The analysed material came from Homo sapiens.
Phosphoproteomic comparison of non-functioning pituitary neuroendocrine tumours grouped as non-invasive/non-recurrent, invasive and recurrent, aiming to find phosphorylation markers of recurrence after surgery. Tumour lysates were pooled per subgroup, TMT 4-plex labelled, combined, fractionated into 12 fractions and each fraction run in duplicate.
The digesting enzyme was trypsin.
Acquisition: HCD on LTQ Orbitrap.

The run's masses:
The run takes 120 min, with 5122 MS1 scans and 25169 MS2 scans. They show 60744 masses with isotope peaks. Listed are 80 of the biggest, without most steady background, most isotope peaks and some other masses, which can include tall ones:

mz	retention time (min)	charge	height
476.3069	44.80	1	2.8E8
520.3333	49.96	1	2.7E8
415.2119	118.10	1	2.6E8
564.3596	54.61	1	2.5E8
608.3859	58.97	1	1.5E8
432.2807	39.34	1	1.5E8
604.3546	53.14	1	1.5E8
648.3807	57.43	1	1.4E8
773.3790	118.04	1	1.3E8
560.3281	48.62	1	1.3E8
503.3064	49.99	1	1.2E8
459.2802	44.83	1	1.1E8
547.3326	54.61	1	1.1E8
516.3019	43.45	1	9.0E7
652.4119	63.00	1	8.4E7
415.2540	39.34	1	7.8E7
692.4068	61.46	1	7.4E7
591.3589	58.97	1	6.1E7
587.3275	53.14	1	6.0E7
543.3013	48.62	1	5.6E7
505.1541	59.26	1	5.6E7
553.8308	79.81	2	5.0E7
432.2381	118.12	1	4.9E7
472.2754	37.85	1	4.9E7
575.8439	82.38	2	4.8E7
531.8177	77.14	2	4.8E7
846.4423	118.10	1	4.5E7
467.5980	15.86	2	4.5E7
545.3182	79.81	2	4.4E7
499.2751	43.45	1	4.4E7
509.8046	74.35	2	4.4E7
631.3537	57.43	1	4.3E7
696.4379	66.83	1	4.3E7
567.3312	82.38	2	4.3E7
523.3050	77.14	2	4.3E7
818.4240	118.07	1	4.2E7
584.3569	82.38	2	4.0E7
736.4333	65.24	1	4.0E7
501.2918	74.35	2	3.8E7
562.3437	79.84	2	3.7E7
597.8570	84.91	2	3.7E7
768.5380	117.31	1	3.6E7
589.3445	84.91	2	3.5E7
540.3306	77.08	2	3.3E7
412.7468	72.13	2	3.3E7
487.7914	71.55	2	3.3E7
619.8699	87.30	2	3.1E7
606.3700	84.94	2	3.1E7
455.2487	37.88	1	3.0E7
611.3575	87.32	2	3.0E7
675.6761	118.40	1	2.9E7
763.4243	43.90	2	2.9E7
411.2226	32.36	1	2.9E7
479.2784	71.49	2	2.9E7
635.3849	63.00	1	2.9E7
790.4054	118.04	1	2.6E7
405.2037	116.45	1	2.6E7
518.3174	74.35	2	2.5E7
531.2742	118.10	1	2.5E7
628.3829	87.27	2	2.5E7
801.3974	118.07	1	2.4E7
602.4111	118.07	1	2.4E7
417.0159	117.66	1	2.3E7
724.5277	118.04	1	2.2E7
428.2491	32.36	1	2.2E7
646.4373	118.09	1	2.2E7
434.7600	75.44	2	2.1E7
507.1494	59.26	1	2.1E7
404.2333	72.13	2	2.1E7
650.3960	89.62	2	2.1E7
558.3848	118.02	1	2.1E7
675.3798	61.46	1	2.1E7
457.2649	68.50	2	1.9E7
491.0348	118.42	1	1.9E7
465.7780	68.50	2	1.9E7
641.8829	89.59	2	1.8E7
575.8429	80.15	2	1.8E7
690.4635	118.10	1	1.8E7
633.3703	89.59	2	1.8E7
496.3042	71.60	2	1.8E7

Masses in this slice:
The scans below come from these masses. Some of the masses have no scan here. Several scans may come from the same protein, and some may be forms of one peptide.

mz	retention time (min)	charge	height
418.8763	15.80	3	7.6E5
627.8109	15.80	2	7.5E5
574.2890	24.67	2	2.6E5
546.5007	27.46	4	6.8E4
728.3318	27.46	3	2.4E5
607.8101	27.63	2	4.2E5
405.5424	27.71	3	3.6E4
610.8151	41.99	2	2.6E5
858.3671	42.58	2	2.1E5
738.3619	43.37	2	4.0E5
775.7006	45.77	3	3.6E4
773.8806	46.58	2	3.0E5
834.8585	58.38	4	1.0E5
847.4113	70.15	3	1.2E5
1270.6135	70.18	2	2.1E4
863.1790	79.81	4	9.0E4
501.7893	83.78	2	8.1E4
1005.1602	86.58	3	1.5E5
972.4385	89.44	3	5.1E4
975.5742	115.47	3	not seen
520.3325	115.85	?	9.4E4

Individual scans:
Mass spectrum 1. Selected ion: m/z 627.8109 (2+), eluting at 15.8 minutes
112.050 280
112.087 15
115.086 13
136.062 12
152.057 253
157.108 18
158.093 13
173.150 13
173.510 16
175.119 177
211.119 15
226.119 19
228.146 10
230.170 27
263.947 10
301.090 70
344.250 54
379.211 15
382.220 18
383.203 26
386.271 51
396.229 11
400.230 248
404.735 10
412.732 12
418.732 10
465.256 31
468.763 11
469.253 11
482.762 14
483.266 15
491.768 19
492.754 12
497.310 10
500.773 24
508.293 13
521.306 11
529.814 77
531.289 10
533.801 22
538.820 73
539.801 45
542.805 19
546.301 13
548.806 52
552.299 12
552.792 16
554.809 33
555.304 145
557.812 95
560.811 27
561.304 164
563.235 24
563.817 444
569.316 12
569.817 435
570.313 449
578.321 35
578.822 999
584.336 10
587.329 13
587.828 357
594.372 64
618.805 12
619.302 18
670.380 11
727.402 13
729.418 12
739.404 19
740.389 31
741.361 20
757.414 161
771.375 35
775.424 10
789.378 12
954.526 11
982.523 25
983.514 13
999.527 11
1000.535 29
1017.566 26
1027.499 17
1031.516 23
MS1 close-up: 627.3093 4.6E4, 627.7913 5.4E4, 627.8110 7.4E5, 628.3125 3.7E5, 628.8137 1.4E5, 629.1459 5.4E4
Matched peaks: y1 (175.119), y3 (400.230), b1 (386.271), y1-18 (157.108), y1-17 (158.093), y3-18 (382.220), y3-17 (383.203), y4-98 (469.253), y8-98 (771.375), b3-17 (497.310), b4-17 (584.336), b5-18 (670.380), b6-98 (757.414), b6-98^2+ (379.211), b8-98 (982.523), b8-98^2+ (491.768), parent-98^2+ (578.822), parent-18^2+ (618.805), parent-17^2+ (619.302), imm. R-17 (112.087), intact tag (230.170)
Rank 1: [TMT6plex]-RGASSS[Phospho]PQR
How sure: 95%
Source protein: Serine/arginine repetitive matrix protein 1 (SRRM1, Q8IYB3)

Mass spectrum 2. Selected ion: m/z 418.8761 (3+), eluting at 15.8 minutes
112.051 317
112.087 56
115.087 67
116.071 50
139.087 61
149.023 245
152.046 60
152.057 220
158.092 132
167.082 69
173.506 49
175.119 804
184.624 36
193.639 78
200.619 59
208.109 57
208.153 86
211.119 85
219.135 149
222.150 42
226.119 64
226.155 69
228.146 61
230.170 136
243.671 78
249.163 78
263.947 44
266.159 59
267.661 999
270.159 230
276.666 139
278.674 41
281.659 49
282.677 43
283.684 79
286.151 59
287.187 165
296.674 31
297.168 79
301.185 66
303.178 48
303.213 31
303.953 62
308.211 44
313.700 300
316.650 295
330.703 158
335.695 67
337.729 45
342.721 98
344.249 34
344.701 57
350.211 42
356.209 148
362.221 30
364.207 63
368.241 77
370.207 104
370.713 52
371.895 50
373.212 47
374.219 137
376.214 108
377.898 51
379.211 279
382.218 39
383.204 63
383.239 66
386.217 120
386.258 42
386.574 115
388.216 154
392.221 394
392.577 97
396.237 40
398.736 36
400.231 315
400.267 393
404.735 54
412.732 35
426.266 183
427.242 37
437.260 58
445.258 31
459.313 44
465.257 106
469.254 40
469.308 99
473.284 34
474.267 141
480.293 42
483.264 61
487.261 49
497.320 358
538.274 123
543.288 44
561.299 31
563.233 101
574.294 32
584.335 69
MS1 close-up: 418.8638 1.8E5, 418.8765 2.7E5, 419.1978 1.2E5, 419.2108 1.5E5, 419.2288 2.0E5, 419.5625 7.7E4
Matched peaks: y1 (175.119), y2 (303.178), y3 (400.231), y3^2+ (200.619), y4 (487.261), b1^2+ (193.639), b2^2+ (222.150), b4^2+ (301.185), y1-17 (158.092), y2-17 (286.151), y3-18 (382.218), y3-17 (383.204), y4-18 (469.254), b2-17 (426.266), b4-17 (584.335), b5-98^2+ (335.695), b6-98^2+ (379.211), parent-98^3+ (386.217), imm. R-17 (112.087), intact tag (230.170)
Rank 1: [TMT6plex]-RGASS[Phospho]SPQR
How sure: 45%
Other contenders: [TMT6plex]-RGASSS[Phospho]PQR (30%); [TMT6plex]-RGAS[Phospho]SSPQR (25%)
Positional isomers that this scan does not fully resolve.
Source protein: Serine/arginine repetitive matrix protein 1 (SRRM1, Q8IYB3)

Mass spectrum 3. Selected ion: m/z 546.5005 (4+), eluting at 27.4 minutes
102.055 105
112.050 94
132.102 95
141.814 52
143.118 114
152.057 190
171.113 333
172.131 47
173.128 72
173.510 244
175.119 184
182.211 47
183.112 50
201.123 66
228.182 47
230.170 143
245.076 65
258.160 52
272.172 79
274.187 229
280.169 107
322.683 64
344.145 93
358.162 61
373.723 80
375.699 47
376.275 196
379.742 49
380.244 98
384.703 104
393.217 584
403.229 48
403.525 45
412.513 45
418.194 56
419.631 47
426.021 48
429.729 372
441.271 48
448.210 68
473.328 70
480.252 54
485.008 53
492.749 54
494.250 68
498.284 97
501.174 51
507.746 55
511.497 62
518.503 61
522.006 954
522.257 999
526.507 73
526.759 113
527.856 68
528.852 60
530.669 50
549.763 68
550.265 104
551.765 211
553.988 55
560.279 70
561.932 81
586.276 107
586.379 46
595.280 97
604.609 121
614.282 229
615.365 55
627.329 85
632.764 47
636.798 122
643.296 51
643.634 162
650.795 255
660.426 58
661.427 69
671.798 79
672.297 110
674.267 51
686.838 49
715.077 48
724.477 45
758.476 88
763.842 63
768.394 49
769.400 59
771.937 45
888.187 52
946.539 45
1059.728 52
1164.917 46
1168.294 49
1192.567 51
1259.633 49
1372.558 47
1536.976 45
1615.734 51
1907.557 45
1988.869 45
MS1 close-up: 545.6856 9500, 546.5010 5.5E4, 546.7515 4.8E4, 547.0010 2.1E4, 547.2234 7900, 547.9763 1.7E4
Matched peaks: y1 (175.119), y2 (274.187), y3 (403.229), y4^2+ (280.169), y6^2+ (393.217), b2^2+ (258.160), b3^2+ (322.683), b5^2+ (429.729), b6^2+ (494.250), b7^2+ (551.765), y6-17 (768.394), y6-17^2+ (384.703), y9-98^2+ (549.763), y10-98^2+ (614.282), y11-98^2+ (671.798), b2-17 (498.284), b3-17 (627.329), b8-98^2+ (586.276), b9-98^2+ (650.795), b11-98^2+ (763.842), parent-98^4+ (522.006), EVD internal (344.145), imm. E (102.055), intact tag (230.170), parent-98^4+ 13C (522.257), y11-98^2+ 13C (672.297)
Rank 1: [TMT6plex]-EREVDEDS[Phospho]EPEREVR
How sure: 99%
Source protein: Ubiquitin carboxyl-terminal hydrolase 39 (USP39, Q53GS9)

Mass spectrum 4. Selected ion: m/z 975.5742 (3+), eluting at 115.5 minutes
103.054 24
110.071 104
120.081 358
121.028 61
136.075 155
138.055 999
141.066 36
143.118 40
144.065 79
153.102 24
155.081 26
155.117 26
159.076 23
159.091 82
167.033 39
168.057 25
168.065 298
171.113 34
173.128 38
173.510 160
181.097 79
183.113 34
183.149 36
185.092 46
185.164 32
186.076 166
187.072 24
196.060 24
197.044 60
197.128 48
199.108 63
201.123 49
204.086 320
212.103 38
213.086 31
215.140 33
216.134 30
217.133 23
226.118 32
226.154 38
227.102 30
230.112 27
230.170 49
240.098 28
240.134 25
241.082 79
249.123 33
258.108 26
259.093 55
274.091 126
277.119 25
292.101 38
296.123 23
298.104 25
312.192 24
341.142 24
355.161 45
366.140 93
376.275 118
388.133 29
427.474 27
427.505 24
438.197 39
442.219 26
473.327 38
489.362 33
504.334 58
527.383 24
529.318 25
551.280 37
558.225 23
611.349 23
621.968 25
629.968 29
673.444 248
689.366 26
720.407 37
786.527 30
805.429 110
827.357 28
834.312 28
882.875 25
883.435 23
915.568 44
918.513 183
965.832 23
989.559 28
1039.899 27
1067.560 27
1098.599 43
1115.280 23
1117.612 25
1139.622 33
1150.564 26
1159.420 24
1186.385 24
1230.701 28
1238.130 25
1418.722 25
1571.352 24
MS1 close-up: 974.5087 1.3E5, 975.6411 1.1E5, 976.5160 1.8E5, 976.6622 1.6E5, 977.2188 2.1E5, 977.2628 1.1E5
Matched peaks: y1 (376.275), y2 (489.362), y4 (673.444), y5 (786.527), y6 (915.568), b3 (529.318), b5 (805.429), b6 (918.513), b8-18 (1098.599), imm. F (120.081), intact tag (230.170)
Rank 1: [TMT6plex]-IADFELPTIIVPEQTIEIPSIK[TMT6plex]
How sure: 90%
Source protein: Apolipoprotein B-100 (APOB, P04114)

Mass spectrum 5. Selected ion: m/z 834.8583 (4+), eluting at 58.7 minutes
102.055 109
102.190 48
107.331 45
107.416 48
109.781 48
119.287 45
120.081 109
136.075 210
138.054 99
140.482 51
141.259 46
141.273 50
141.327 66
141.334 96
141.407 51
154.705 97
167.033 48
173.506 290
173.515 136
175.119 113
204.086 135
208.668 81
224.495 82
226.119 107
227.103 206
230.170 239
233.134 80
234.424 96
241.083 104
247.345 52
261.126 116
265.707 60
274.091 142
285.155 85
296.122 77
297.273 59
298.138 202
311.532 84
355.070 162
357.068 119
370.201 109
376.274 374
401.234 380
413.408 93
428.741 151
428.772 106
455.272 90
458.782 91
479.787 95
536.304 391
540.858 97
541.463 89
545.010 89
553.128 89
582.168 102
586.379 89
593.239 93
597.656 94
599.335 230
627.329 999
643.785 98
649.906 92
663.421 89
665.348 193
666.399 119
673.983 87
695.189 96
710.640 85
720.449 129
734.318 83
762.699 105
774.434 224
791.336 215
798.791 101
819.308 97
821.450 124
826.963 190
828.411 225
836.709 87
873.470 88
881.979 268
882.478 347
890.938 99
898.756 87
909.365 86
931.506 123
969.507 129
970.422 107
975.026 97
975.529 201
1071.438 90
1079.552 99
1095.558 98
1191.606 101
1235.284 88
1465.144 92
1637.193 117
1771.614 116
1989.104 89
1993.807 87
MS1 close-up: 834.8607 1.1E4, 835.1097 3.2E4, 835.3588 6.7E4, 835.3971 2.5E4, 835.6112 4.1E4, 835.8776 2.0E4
Matched peaks: y1 (376.274), y2 (536.304), y3 (665.348), y4 (828.411), b2 (401.234), b4 (627.329), y5-18 (970.422), a4 (599.335), PEA internal (298.138), imm. E (102.055), imm. Y (136.075), intact tag (230.170)
Rank 1: [TMT6plex]-GNPEPPVSGEM[Oxidation]DDNSLS[Phospho]PEAC[Carbamidomethyl]YEC[Carbamidomethyl]K[TMT6plex]
How sure: 50%
Other contenders: [TMT6plex]-GNPEPPVS[Phospho]GEM[Oxidation]DDNSLSPEAC[Carbamidomethyl]YEC[Carbamidomethyl]K[TMT6plex] (25%); [TMT6plex]-GNPEPPVSGEM[Oxidation]DDNS[Phospho]LSPEAC[Carbamidomethyl]YEC[Carbamidomethyl]K[TMT6plex] (10%)
Positional isomers that this scan does not fully resolve.
Source protein: Fibrillin-1 (FBN1, P35555)

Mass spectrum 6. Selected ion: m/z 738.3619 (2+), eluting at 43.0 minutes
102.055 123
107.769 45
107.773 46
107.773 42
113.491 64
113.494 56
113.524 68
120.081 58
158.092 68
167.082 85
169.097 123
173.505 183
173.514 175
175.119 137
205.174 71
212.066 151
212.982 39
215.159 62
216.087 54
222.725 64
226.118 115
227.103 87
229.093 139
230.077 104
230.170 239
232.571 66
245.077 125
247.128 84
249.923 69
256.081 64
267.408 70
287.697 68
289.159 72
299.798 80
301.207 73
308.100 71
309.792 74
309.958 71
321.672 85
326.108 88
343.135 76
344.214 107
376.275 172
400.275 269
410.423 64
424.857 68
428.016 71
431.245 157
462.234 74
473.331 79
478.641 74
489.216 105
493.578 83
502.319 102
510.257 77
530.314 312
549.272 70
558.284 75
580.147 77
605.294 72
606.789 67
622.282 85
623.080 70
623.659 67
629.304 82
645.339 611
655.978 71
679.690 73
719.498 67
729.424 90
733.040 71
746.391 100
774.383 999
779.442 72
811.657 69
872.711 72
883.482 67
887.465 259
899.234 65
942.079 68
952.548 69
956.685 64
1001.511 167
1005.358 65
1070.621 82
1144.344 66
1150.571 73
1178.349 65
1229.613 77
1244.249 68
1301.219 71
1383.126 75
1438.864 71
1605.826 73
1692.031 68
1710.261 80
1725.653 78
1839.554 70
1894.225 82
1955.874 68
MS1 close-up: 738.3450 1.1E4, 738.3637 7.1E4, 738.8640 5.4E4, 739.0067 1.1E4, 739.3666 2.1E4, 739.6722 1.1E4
Matched peaks: y2 (247.128), b1 (344.214), b2 (431.245), b3 (530.314), b4 (645.339), b5 (774.383), b6 (887.465), b7 (1001.511), a3 (502.319), a5 (746.391), NNN internal (343.135), imm. E (102.055), intact tag (230.170)
Rank 1: [TMT6plex]-NSVDELNNNVE
How sure: 99%
Source protein: Fibrinogen beta chain (FGB, P02675)

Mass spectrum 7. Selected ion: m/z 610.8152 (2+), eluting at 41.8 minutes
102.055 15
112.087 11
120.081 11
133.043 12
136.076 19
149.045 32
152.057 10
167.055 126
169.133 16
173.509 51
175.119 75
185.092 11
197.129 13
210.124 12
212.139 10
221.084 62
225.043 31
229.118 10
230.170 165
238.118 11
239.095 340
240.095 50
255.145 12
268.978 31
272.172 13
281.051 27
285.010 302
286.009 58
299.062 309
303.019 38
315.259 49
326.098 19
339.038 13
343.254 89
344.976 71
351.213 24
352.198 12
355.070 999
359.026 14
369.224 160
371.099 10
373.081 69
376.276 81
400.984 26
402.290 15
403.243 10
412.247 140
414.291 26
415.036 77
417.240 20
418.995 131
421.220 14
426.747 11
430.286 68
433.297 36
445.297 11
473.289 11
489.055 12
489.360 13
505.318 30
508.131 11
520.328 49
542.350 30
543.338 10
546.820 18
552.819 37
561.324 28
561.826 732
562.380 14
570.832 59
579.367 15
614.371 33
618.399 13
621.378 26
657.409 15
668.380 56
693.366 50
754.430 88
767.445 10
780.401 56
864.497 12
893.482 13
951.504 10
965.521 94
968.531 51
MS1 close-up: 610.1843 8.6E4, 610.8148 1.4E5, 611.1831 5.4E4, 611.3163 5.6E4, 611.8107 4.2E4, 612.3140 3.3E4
Matched peaks: y1 (175.119), y2 (272.172), y3 (369.224), b1 (343.254), b2 (430.286), b4 (614.371), y2-17 (255.145), y3-18 (351.213), y3-17 (352.198), y7-98 (693.366), y8-98 (780.401), b6-98 (754.430), a1 (315.259), a2 (402.290), parent-98^2+ (561.826), imm. R-17 (112.087), intact tag (230.170)
Rank 1: [TMT6plex]-LSPSAS[Phospho]PPR
How sure: 90%
Other contenders: [TMT6plex]-LSPS[Phospho]ASPPR (5%)
Positional isomers that this scan does not fully resolve.
Source protein: Serine/arginine repetitive matrix protein 1 (SRRM1, Q8IYB3)

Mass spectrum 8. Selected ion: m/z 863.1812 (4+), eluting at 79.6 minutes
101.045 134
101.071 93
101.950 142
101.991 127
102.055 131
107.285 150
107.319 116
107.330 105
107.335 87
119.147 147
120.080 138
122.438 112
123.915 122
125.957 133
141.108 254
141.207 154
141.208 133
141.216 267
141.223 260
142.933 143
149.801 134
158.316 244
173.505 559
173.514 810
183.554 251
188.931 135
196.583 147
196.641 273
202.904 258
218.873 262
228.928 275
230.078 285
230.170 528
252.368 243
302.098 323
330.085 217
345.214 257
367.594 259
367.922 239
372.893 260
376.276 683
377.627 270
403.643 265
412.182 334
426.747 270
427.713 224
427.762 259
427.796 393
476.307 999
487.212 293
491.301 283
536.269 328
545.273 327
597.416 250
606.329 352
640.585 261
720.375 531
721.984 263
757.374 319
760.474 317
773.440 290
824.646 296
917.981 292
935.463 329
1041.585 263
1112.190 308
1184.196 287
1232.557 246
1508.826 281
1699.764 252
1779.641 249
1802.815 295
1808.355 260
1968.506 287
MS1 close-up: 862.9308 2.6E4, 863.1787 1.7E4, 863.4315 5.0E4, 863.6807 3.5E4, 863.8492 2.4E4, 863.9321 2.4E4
Matched peaks: y1 (376.276), y2 (491.301), y3 (606.329), y4 (720.375), y6 (935.463), b2 (476.307), b5 (773.440), imm. Q (101.071), imm. E (102.055), imm. F (120.080), intact tag (230.170)
Rank 1: [TMT6plex]-FVPAENDSILM[Oxidation]NPAQDGEVQLSQNDDK[TMT6plex] via the M+1 peak
How sure: 65%
Other contenders: [TMT6plex]-FVPAENDSILMNP[Oxidation]AQDGEVQLSQNDDK[TMT6plex] via the M+1 peak (20%)
Positional isomers that this scan does not fully resolve.
Source protein: TP53-binding protein 1 (TP53BP1, Q12888)

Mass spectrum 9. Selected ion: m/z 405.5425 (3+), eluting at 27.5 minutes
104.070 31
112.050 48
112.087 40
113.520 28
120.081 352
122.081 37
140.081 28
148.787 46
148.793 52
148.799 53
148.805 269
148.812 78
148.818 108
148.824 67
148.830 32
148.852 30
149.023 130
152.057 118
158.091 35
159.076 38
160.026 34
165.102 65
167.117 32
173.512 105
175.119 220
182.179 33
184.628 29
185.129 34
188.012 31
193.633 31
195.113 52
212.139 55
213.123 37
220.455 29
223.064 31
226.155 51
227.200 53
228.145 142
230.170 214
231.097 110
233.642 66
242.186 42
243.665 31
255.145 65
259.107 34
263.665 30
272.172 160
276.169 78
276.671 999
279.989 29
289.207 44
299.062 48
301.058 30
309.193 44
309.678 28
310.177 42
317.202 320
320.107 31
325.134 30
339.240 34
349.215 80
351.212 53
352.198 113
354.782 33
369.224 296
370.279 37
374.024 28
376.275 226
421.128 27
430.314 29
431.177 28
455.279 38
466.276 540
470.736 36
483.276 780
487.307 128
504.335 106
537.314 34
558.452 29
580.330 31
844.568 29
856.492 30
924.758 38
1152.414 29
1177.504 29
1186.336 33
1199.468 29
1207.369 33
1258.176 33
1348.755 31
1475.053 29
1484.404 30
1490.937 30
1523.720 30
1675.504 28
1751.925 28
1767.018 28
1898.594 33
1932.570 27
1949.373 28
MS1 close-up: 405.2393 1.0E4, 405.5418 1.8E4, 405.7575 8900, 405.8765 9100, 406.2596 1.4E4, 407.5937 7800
Matched peaks: y1 (175.119), y2 (272.172), y3 (369.224), y4 (466.276), y4^2+ (233.642), y5 (537.314), b1 (317.202), y1-17 (158.091), y2-17 (255.145), y3-18 (351.212), y3-17 (352.198), b3-98 (483.276), b4-98 (580.330), a1 (289.207), imm. R-17 (112.087), intact tag (230.170)
Rank 1: [TMT6plex]-SPS[Phospho]PAPPPR
How sure: 98%
Source protein: Serine/arginine repetitive matrix protein 1 (SRRM1, Q8IYB3)

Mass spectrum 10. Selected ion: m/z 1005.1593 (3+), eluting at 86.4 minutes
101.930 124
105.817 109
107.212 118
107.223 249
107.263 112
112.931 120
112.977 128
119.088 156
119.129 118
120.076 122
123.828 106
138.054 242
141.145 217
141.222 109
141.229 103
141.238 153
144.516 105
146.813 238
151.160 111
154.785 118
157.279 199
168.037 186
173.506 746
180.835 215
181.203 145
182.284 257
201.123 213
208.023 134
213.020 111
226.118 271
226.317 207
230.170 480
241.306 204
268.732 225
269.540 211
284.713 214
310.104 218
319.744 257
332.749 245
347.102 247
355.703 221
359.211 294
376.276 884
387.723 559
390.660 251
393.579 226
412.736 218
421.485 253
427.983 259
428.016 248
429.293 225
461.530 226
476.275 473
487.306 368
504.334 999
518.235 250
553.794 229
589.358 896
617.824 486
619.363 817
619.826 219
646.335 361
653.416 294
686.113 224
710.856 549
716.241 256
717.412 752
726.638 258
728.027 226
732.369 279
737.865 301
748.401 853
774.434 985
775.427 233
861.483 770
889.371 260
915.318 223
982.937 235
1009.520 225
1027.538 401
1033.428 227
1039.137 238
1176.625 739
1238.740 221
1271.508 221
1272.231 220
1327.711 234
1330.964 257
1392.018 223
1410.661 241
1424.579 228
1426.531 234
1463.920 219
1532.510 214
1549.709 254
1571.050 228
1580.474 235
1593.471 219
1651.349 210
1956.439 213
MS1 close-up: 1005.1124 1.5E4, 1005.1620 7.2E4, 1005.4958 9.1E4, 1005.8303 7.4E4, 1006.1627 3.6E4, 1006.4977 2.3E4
Matched peaks: y1 (376.276), y2 (504.334), y3 (619.363), y4 (748.401), y5 (861.483), y8 (1176.625), b2 (476.275), b3 (589.358), b4 (717.412), b5 (774.434), y2-17 (487.306), b4-64 (653.416), b8-98 (1027.538), intact tag (230.170)
Rank 1: [TMT6plex]-M[Oxidation]VIQGPSS[Phospho]PQGEAMVTDVLEDQK[TMT6plex]
How sure: 65%
Other contenders: [TMT6plex]-M[Oxidation]VIQGPS[Phospho]SPQGEAMVTDVLEDQK[TMT6plex] (30%)
Positional isomers that this scan does not fully resolve.
Source protein: TP53-binding protein 1 (TP53BP1, Q12888)

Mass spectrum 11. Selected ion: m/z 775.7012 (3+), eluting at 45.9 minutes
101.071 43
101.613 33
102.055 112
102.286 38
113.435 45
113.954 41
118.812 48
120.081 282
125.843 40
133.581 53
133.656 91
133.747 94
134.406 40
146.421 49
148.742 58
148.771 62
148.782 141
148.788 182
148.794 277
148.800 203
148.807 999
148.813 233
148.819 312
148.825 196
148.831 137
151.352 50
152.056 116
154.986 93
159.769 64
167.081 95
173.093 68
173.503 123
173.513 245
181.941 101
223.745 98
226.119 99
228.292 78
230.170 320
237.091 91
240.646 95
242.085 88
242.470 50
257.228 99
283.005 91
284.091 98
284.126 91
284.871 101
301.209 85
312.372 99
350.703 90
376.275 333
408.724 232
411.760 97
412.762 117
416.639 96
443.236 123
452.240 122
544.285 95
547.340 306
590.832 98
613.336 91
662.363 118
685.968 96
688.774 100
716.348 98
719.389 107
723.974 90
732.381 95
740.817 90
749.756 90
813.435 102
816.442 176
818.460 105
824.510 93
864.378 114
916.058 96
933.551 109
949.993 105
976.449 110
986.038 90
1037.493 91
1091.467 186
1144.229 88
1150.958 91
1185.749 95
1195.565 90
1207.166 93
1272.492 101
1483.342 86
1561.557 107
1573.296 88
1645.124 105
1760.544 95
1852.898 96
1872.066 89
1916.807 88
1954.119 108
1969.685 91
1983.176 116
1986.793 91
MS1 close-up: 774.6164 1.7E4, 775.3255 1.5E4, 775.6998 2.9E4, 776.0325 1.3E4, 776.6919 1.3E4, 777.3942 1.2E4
Matched peaks: y1 (376.275), y3 (547.340), y4 (662.363), y5 (719.389), y6 (816.442), y6^2+ (408.724), y7^2+ (452.240), y9^2+ (544.285), b5 (732.381), b7 (976.449), b8 (1091.467), y7-18^2+ (443.236), imm. E (102.055), imm. F (120.081), intact tag (230.170)
Rank 1: [TMT6plex]-EGNTTEDDFPSSPGN[Deamidated]GNK[TMT6plex]
How sure: 99%
Source protein: Pre-mRNA-splicing regulator WTAP (WTAP, Q15007)

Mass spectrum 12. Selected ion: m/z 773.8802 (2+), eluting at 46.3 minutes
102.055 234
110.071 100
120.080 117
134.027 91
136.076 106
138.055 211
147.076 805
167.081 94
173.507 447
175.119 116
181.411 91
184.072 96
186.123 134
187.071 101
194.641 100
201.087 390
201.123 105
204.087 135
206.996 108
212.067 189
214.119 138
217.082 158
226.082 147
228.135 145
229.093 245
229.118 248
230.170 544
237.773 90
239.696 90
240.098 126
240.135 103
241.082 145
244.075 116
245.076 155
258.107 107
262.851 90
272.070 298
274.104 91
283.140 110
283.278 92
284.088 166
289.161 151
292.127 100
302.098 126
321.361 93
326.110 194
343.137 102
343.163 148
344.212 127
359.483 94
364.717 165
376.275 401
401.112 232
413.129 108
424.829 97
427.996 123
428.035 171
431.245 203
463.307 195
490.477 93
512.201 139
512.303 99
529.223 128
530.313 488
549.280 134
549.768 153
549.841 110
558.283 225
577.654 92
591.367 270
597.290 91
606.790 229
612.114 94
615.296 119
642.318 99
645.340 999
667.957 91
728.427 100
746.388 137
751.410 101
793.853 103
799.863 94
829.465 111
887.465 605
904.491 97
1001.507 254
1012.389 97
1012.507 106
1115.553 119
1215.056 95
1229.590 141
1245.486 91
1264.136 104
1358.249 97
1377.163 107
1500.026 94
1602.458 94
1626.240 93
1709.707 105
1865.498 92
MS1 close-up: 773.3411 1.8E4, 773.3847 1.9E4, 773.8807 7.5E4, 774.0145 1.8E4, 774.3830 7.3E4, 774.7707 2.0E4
Against scan 6, this peptide measures about 71.04 Da heavier. The peaks in common include that scan's b1, b2, b3, b4, b6 and b7.
Matched peaks: b1 (344.212), b2 (431.245), b3 (530.313), b4 (645.340), b6 (887.465), b7 (1001.507), b8 (1115.553), b9 (1229.590), y2-18 (201.087), y5-17 (529.223), b3-18 (512.303), NNN internal (343.137), NVE internal (343.163), imm. E (102.055), intact tag (230.170)
Rank 1: [TMT6plex]-NSVDELNNNVEA
How sure: 99%
Source protein: Fibrinogen beta chain (FGB, P02675)

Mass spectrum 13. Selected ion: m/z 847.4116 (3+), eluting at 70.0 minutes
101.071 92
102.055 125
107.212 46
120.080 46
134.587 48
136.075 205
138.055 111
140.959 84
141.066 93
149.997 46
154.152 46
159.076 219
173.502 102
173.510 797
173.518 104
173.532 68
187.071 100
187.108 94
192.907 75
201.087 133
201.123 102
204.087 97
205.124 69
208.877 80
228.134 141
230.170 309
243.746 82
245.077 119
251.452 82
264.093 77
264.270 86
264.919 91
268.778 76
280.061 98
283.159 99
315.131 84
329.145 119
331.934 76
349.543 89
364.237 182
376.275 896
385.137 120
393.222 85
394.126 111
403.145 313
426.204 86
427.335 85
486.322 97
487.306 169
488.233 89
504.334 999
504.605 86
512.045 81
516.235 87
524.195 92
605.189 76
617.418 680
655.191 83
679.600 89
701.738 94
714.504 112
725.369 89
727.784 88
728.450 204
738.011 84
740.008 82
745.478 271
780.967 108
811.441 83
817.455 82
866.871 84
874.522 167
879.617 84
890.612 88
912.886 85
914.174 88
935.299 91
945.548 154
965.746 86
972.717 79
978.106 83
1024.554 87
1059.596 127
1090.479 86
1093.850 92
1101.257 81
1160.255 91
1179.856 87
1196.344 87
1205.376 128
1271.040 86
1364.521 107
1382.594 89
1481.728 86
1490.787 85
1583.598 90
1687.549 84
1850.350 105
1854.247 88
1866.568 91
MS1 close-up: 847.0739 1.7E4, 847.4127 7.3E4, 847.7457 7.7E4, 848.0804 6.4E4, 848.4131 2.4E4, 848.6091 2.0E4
Matched peaks: y1 (376.275), y2 (504.334), y3 (617.418), y4 (745.478), y5 (874.522), y6 (945.548), y7 (1059.596), b2 (159.076), b4 (403.145), b5 (516.235), y2-18 (486.322), y2-17 (487.306), y4-17 (728.450), b2-18 (141.066), b4-18 (385.137), a5 (488.233), NAE internal (315.131), AEQ internal (329.145), YDD internal (394.126), imm. Q (101.071), imm. E (102.055), imm. Y (136.075), intact tag (230.170)
Rank 1: SAEDLTDGSYDDVLNAEQLQK[TMT6plex]
How sure: 99%
Source protein: Isoform 2 of Armadillo repeat-containing protein 10 (ARMC10, Q8N2F6-2) (or a close relative)

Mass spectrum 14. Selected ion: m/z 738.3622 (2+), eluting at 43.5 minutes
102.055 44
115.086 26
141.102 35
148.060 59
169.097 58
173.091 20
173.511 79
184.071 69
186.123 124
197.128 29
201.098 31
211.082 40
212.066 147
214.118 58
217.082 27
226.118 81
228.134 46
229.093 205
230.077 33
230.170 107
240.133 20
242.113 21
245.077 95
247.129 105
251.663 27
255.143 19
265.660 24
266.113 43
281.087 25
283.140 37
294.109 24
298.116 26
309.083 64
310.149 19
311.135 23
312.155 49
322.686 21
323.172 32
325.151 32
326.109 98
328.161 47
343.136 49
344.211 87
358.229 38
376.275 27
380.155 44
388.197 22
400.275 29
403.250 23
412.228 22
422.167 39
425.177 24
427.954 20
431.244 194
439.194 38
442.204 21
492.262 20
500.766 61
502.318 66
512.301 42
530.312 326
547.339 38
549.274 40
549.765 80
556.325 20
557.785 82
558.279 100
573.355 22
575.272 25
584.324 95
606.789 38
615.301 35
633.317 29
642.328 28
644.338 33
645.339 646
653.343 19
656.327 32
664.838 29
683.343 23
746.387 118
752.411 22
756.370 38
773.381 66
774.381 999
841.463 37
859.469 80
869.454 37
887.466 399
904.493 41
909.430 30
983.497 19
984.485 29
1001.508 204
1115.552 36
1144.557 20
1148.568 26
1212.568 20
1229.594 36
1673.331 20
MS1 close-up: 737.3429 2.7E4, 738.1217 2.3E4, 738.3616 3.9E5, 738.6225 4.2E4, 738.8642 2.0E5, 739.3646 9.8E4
The same precursor as scan 6. Shared peaks include that scan's b1, b2, b3, b4, b5, b6, b7 and y2.
Matched peaks: y1 (148.060), y2 (247.129), b1 (344.211), b2 (431.244), b3 (530.312), b4 (645.339), b5 (774.381), b6 (887.466), b7 (1001.508), b8 (1115.552), b9 (1229.594), b3-18 (512.301), b5-18 (756.370), b6-18 (869.454), b7-18 (983.497), b7-17 (984.485), b9-17 (1212.568), a2 (403.250), a3 (502.318), a5 (746.387), a6 (859.469), NV-28 internal (186.123), NN-28 internal (201.098), NV internal (214.118), DE-28 internal (217.082), LN internal (228.134), NN internal (229.093), DE internal (245.077), NNV internal (328.161), NNN internal (343.136), NNNV internal (442.204), imm. E (102.055), intact tag (230.170)
Rank 1: [TMT6plex]-NSVDELNNNVE
How sure: 99%
Source protein: Fibrinogen beta chain (FGB, P02675)

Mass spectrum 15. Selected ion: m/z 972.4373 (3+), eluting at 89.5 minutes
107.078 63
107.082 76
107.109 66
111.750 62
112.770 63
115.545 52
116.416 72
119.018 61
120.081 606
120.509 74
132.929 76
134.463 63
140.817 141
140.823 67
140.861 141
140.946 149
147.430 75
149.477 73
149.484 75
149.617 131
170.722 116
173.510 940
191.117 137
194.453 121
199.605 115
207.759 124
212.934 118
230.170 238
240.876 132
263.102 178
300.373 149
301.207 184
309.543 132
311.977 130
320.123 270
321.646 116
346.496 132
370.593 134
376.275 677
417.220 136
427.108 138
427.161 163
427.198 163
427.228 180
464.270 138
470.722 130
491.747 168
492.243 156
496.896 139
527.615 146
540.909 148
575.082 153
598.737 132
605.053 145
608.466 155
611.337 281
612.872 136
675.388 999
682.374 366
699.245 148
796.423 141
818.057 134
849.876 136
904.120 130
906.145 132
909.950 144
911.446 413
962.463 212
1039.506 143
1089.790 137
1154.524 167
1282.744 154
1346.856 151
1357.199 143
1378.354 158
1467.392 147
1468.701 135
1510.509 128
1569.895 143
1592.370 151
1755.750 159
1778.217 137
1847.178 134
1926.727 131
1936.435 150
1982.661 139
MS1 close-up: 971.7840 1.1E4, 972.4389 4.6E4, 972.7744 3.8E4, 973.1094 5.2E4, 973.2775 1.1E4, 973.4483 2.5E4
Matched peaks: y1 (376.275), y4 (675.388), y7 (962.463), b1 (301.207), b2 (464.270), b3 (611.337), b4 (682.374), b6 (796.423), b7 (911.446), b9 (1039.506), b10 (1154.524), FDG internal (320.123), imm. F (120.081), intact tag (230.170)
Rank 1: [TMT6plex]-AYFAGGDAGDAFDGFDFGDDPSDK[TMT6plex]
How sure: 90%
Source protein: Fibrinogen gamma chain (FGG, P02679)

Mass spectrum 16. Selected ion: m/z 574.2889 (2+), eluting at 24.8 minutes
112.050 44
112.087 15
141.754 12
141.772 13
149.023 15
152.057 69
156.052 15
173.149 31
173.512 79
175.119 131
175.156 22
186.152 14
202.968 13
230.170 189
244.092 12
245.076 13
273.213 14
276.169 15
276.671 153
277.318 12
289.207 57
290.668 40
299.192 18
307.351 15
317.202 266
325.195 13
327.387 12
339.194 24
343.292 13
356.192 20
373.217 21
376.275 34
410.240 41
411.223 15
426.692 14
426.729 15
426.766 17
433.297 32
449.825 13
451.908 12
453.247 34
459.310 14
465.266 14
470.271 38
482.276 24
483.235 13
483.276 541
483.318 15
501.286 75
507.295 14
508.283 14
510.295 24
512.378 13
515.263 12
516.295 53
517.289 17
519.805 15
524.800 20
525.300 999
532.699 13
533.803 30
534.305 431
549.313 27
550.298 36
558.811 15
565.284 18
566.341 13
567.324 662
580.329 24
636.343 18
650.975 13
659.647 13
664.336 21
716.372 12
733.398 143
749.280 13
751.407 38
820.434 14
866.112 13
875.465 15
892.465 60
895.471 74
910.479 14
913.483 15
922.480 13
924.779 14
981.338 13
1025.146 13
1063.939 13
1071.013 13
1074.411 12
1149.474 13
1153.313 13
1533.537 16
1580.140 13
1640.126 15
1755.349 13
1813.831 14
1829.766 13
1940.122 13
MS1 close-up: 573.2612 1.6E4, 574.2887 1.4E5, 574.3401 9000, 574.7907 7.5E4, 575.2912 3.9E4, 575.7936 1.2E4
Matched peaks: y1 (175.119), y2 (276.169), y3 (373.217), y4 (470.271), y5 (567.324), b1 (317.202), y3-17 (356.192), y4-17 (453.247), y5-18 (549.313), y5-17 (550.298), y6-98 (636.343), y7-98 (733.398), b3-98 (483.276), b4-98 (580.329), a1 (289.207), parent-98^2+ (525.300), parent-18^2+ (565.284), imm. R-17 (112.087), intact tag (230.170)
Rank 1: [TMT6plex]-SPS[Phospho]PPPTR
How sure: 99%
Source protein: Serine/arginine repetitive matrix protein 1 (SRRM1, Q8IYB3)

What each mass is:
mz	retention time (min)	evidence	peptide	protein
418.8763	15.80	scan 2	[TMT6plex]-RGASS[Phospho]SPQR (site uncertain)	SRRM1
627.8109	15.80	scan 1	[TMT6plex]-RGASSS[Phospho]PQR	SRRM1
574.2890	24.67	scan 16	[TMT6plex]-SPS[Phospho]PPPTR	SRRM1
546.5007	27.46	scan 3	[TMT6plex]-EREVDEDS[Phospho]EPEREVR	USP39
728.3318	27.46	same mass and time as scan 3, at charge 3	[TMT6plex]-EREVDEDS[Phospho]EPEREVR	USP39
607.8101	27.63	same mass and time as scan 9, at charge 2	[TMT6plex]-SPS[Phospho]PAPPPR	SRRM1
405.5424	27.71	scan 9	[TMT6plex]-SPS[Phospho]PAPPPR	SRRM1
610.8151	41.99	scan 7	[TMT6plex]-LSPSAS[Phospho]PPR (site uncertain)	SRRM1
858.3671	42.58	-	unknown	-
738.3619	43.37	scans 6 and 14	[TMT6plex]-NSVDELNNNVE	FGB
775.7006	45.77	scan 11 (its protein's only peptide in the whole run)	[TMT6plex]-EGNTTEDDFPSSPGN[Deamidated]GNK[TMT6plex]	WTAP (rests on one peptide)
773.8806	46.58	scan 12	[TMT6plex]-NSVDELNNNVEA	FGB
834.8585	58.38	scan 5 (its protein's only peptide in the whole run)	[TMT6plex]-GNPEPPVSGEM[Oxidation]DDNSLS[Phospho]PEAC[Carbamidomethyl]YEC[Carbamidomethyl]K[TMT6plex] (site uncertain)	FBN1 (rests on one peptide)
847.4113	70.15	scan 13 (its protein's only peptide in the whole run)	SAEDLTDGSYDDVLNAEQLQK[TMT6plex]	ARMC10 (or a close relative) (rests on one peptide)
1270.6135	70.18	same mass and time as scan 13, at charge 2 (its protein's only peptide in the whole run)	SAEDLTDGSYDDVLNAEQLQK[TMT6plex]	ARMC10 (or a close relative) (rests on one peptide)
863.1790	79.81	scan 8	[TMT6plex]-FVPAENDSILM[Oxidation]NPAQDGEVQLSQNDDK[TMT6plex] via the M+1 peak (site uncertain)	TP53BP1
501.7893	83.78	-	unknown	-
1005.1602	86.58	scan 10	[TMT6plex]-M[Oxidation]VIQGPSS[Phospho]PQGEAMVTDVLEDQK[TMT6plex] (site uncertain)	TP53BP1
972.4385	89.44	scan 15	[TMT6plex]-AYFAGGDAGDAFDGFDFGDDPSDK[TMT6plex]	FGG
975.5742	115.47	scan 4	[TMT6plex]-IADFELPTIIVPEQTIEIPSIK[TMT6plex]	APOB
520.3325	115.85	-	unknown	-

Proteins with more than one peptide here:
- Scans 1, 2, 7, 9 and 16: 4 peptides of Serine/arginine repetitive matrix protein 1 (SRRM1, Q8IYB3). These scans cover residues 388-396, 549-556, 560-568 and 702-710 of its 904 residues.
- Scans 6, 12 and 14: 2 peptides of Fibrinogen beta chain (FGB, P02675). These scans cover residues 125-136 of its 491 residues.
- Scans 8 and 10: 2 peptides of TP53-binding protein 1 (TP53BP1, Q12888). These scans cover residues 559-585 and 1107-1129 of its 1972 residues.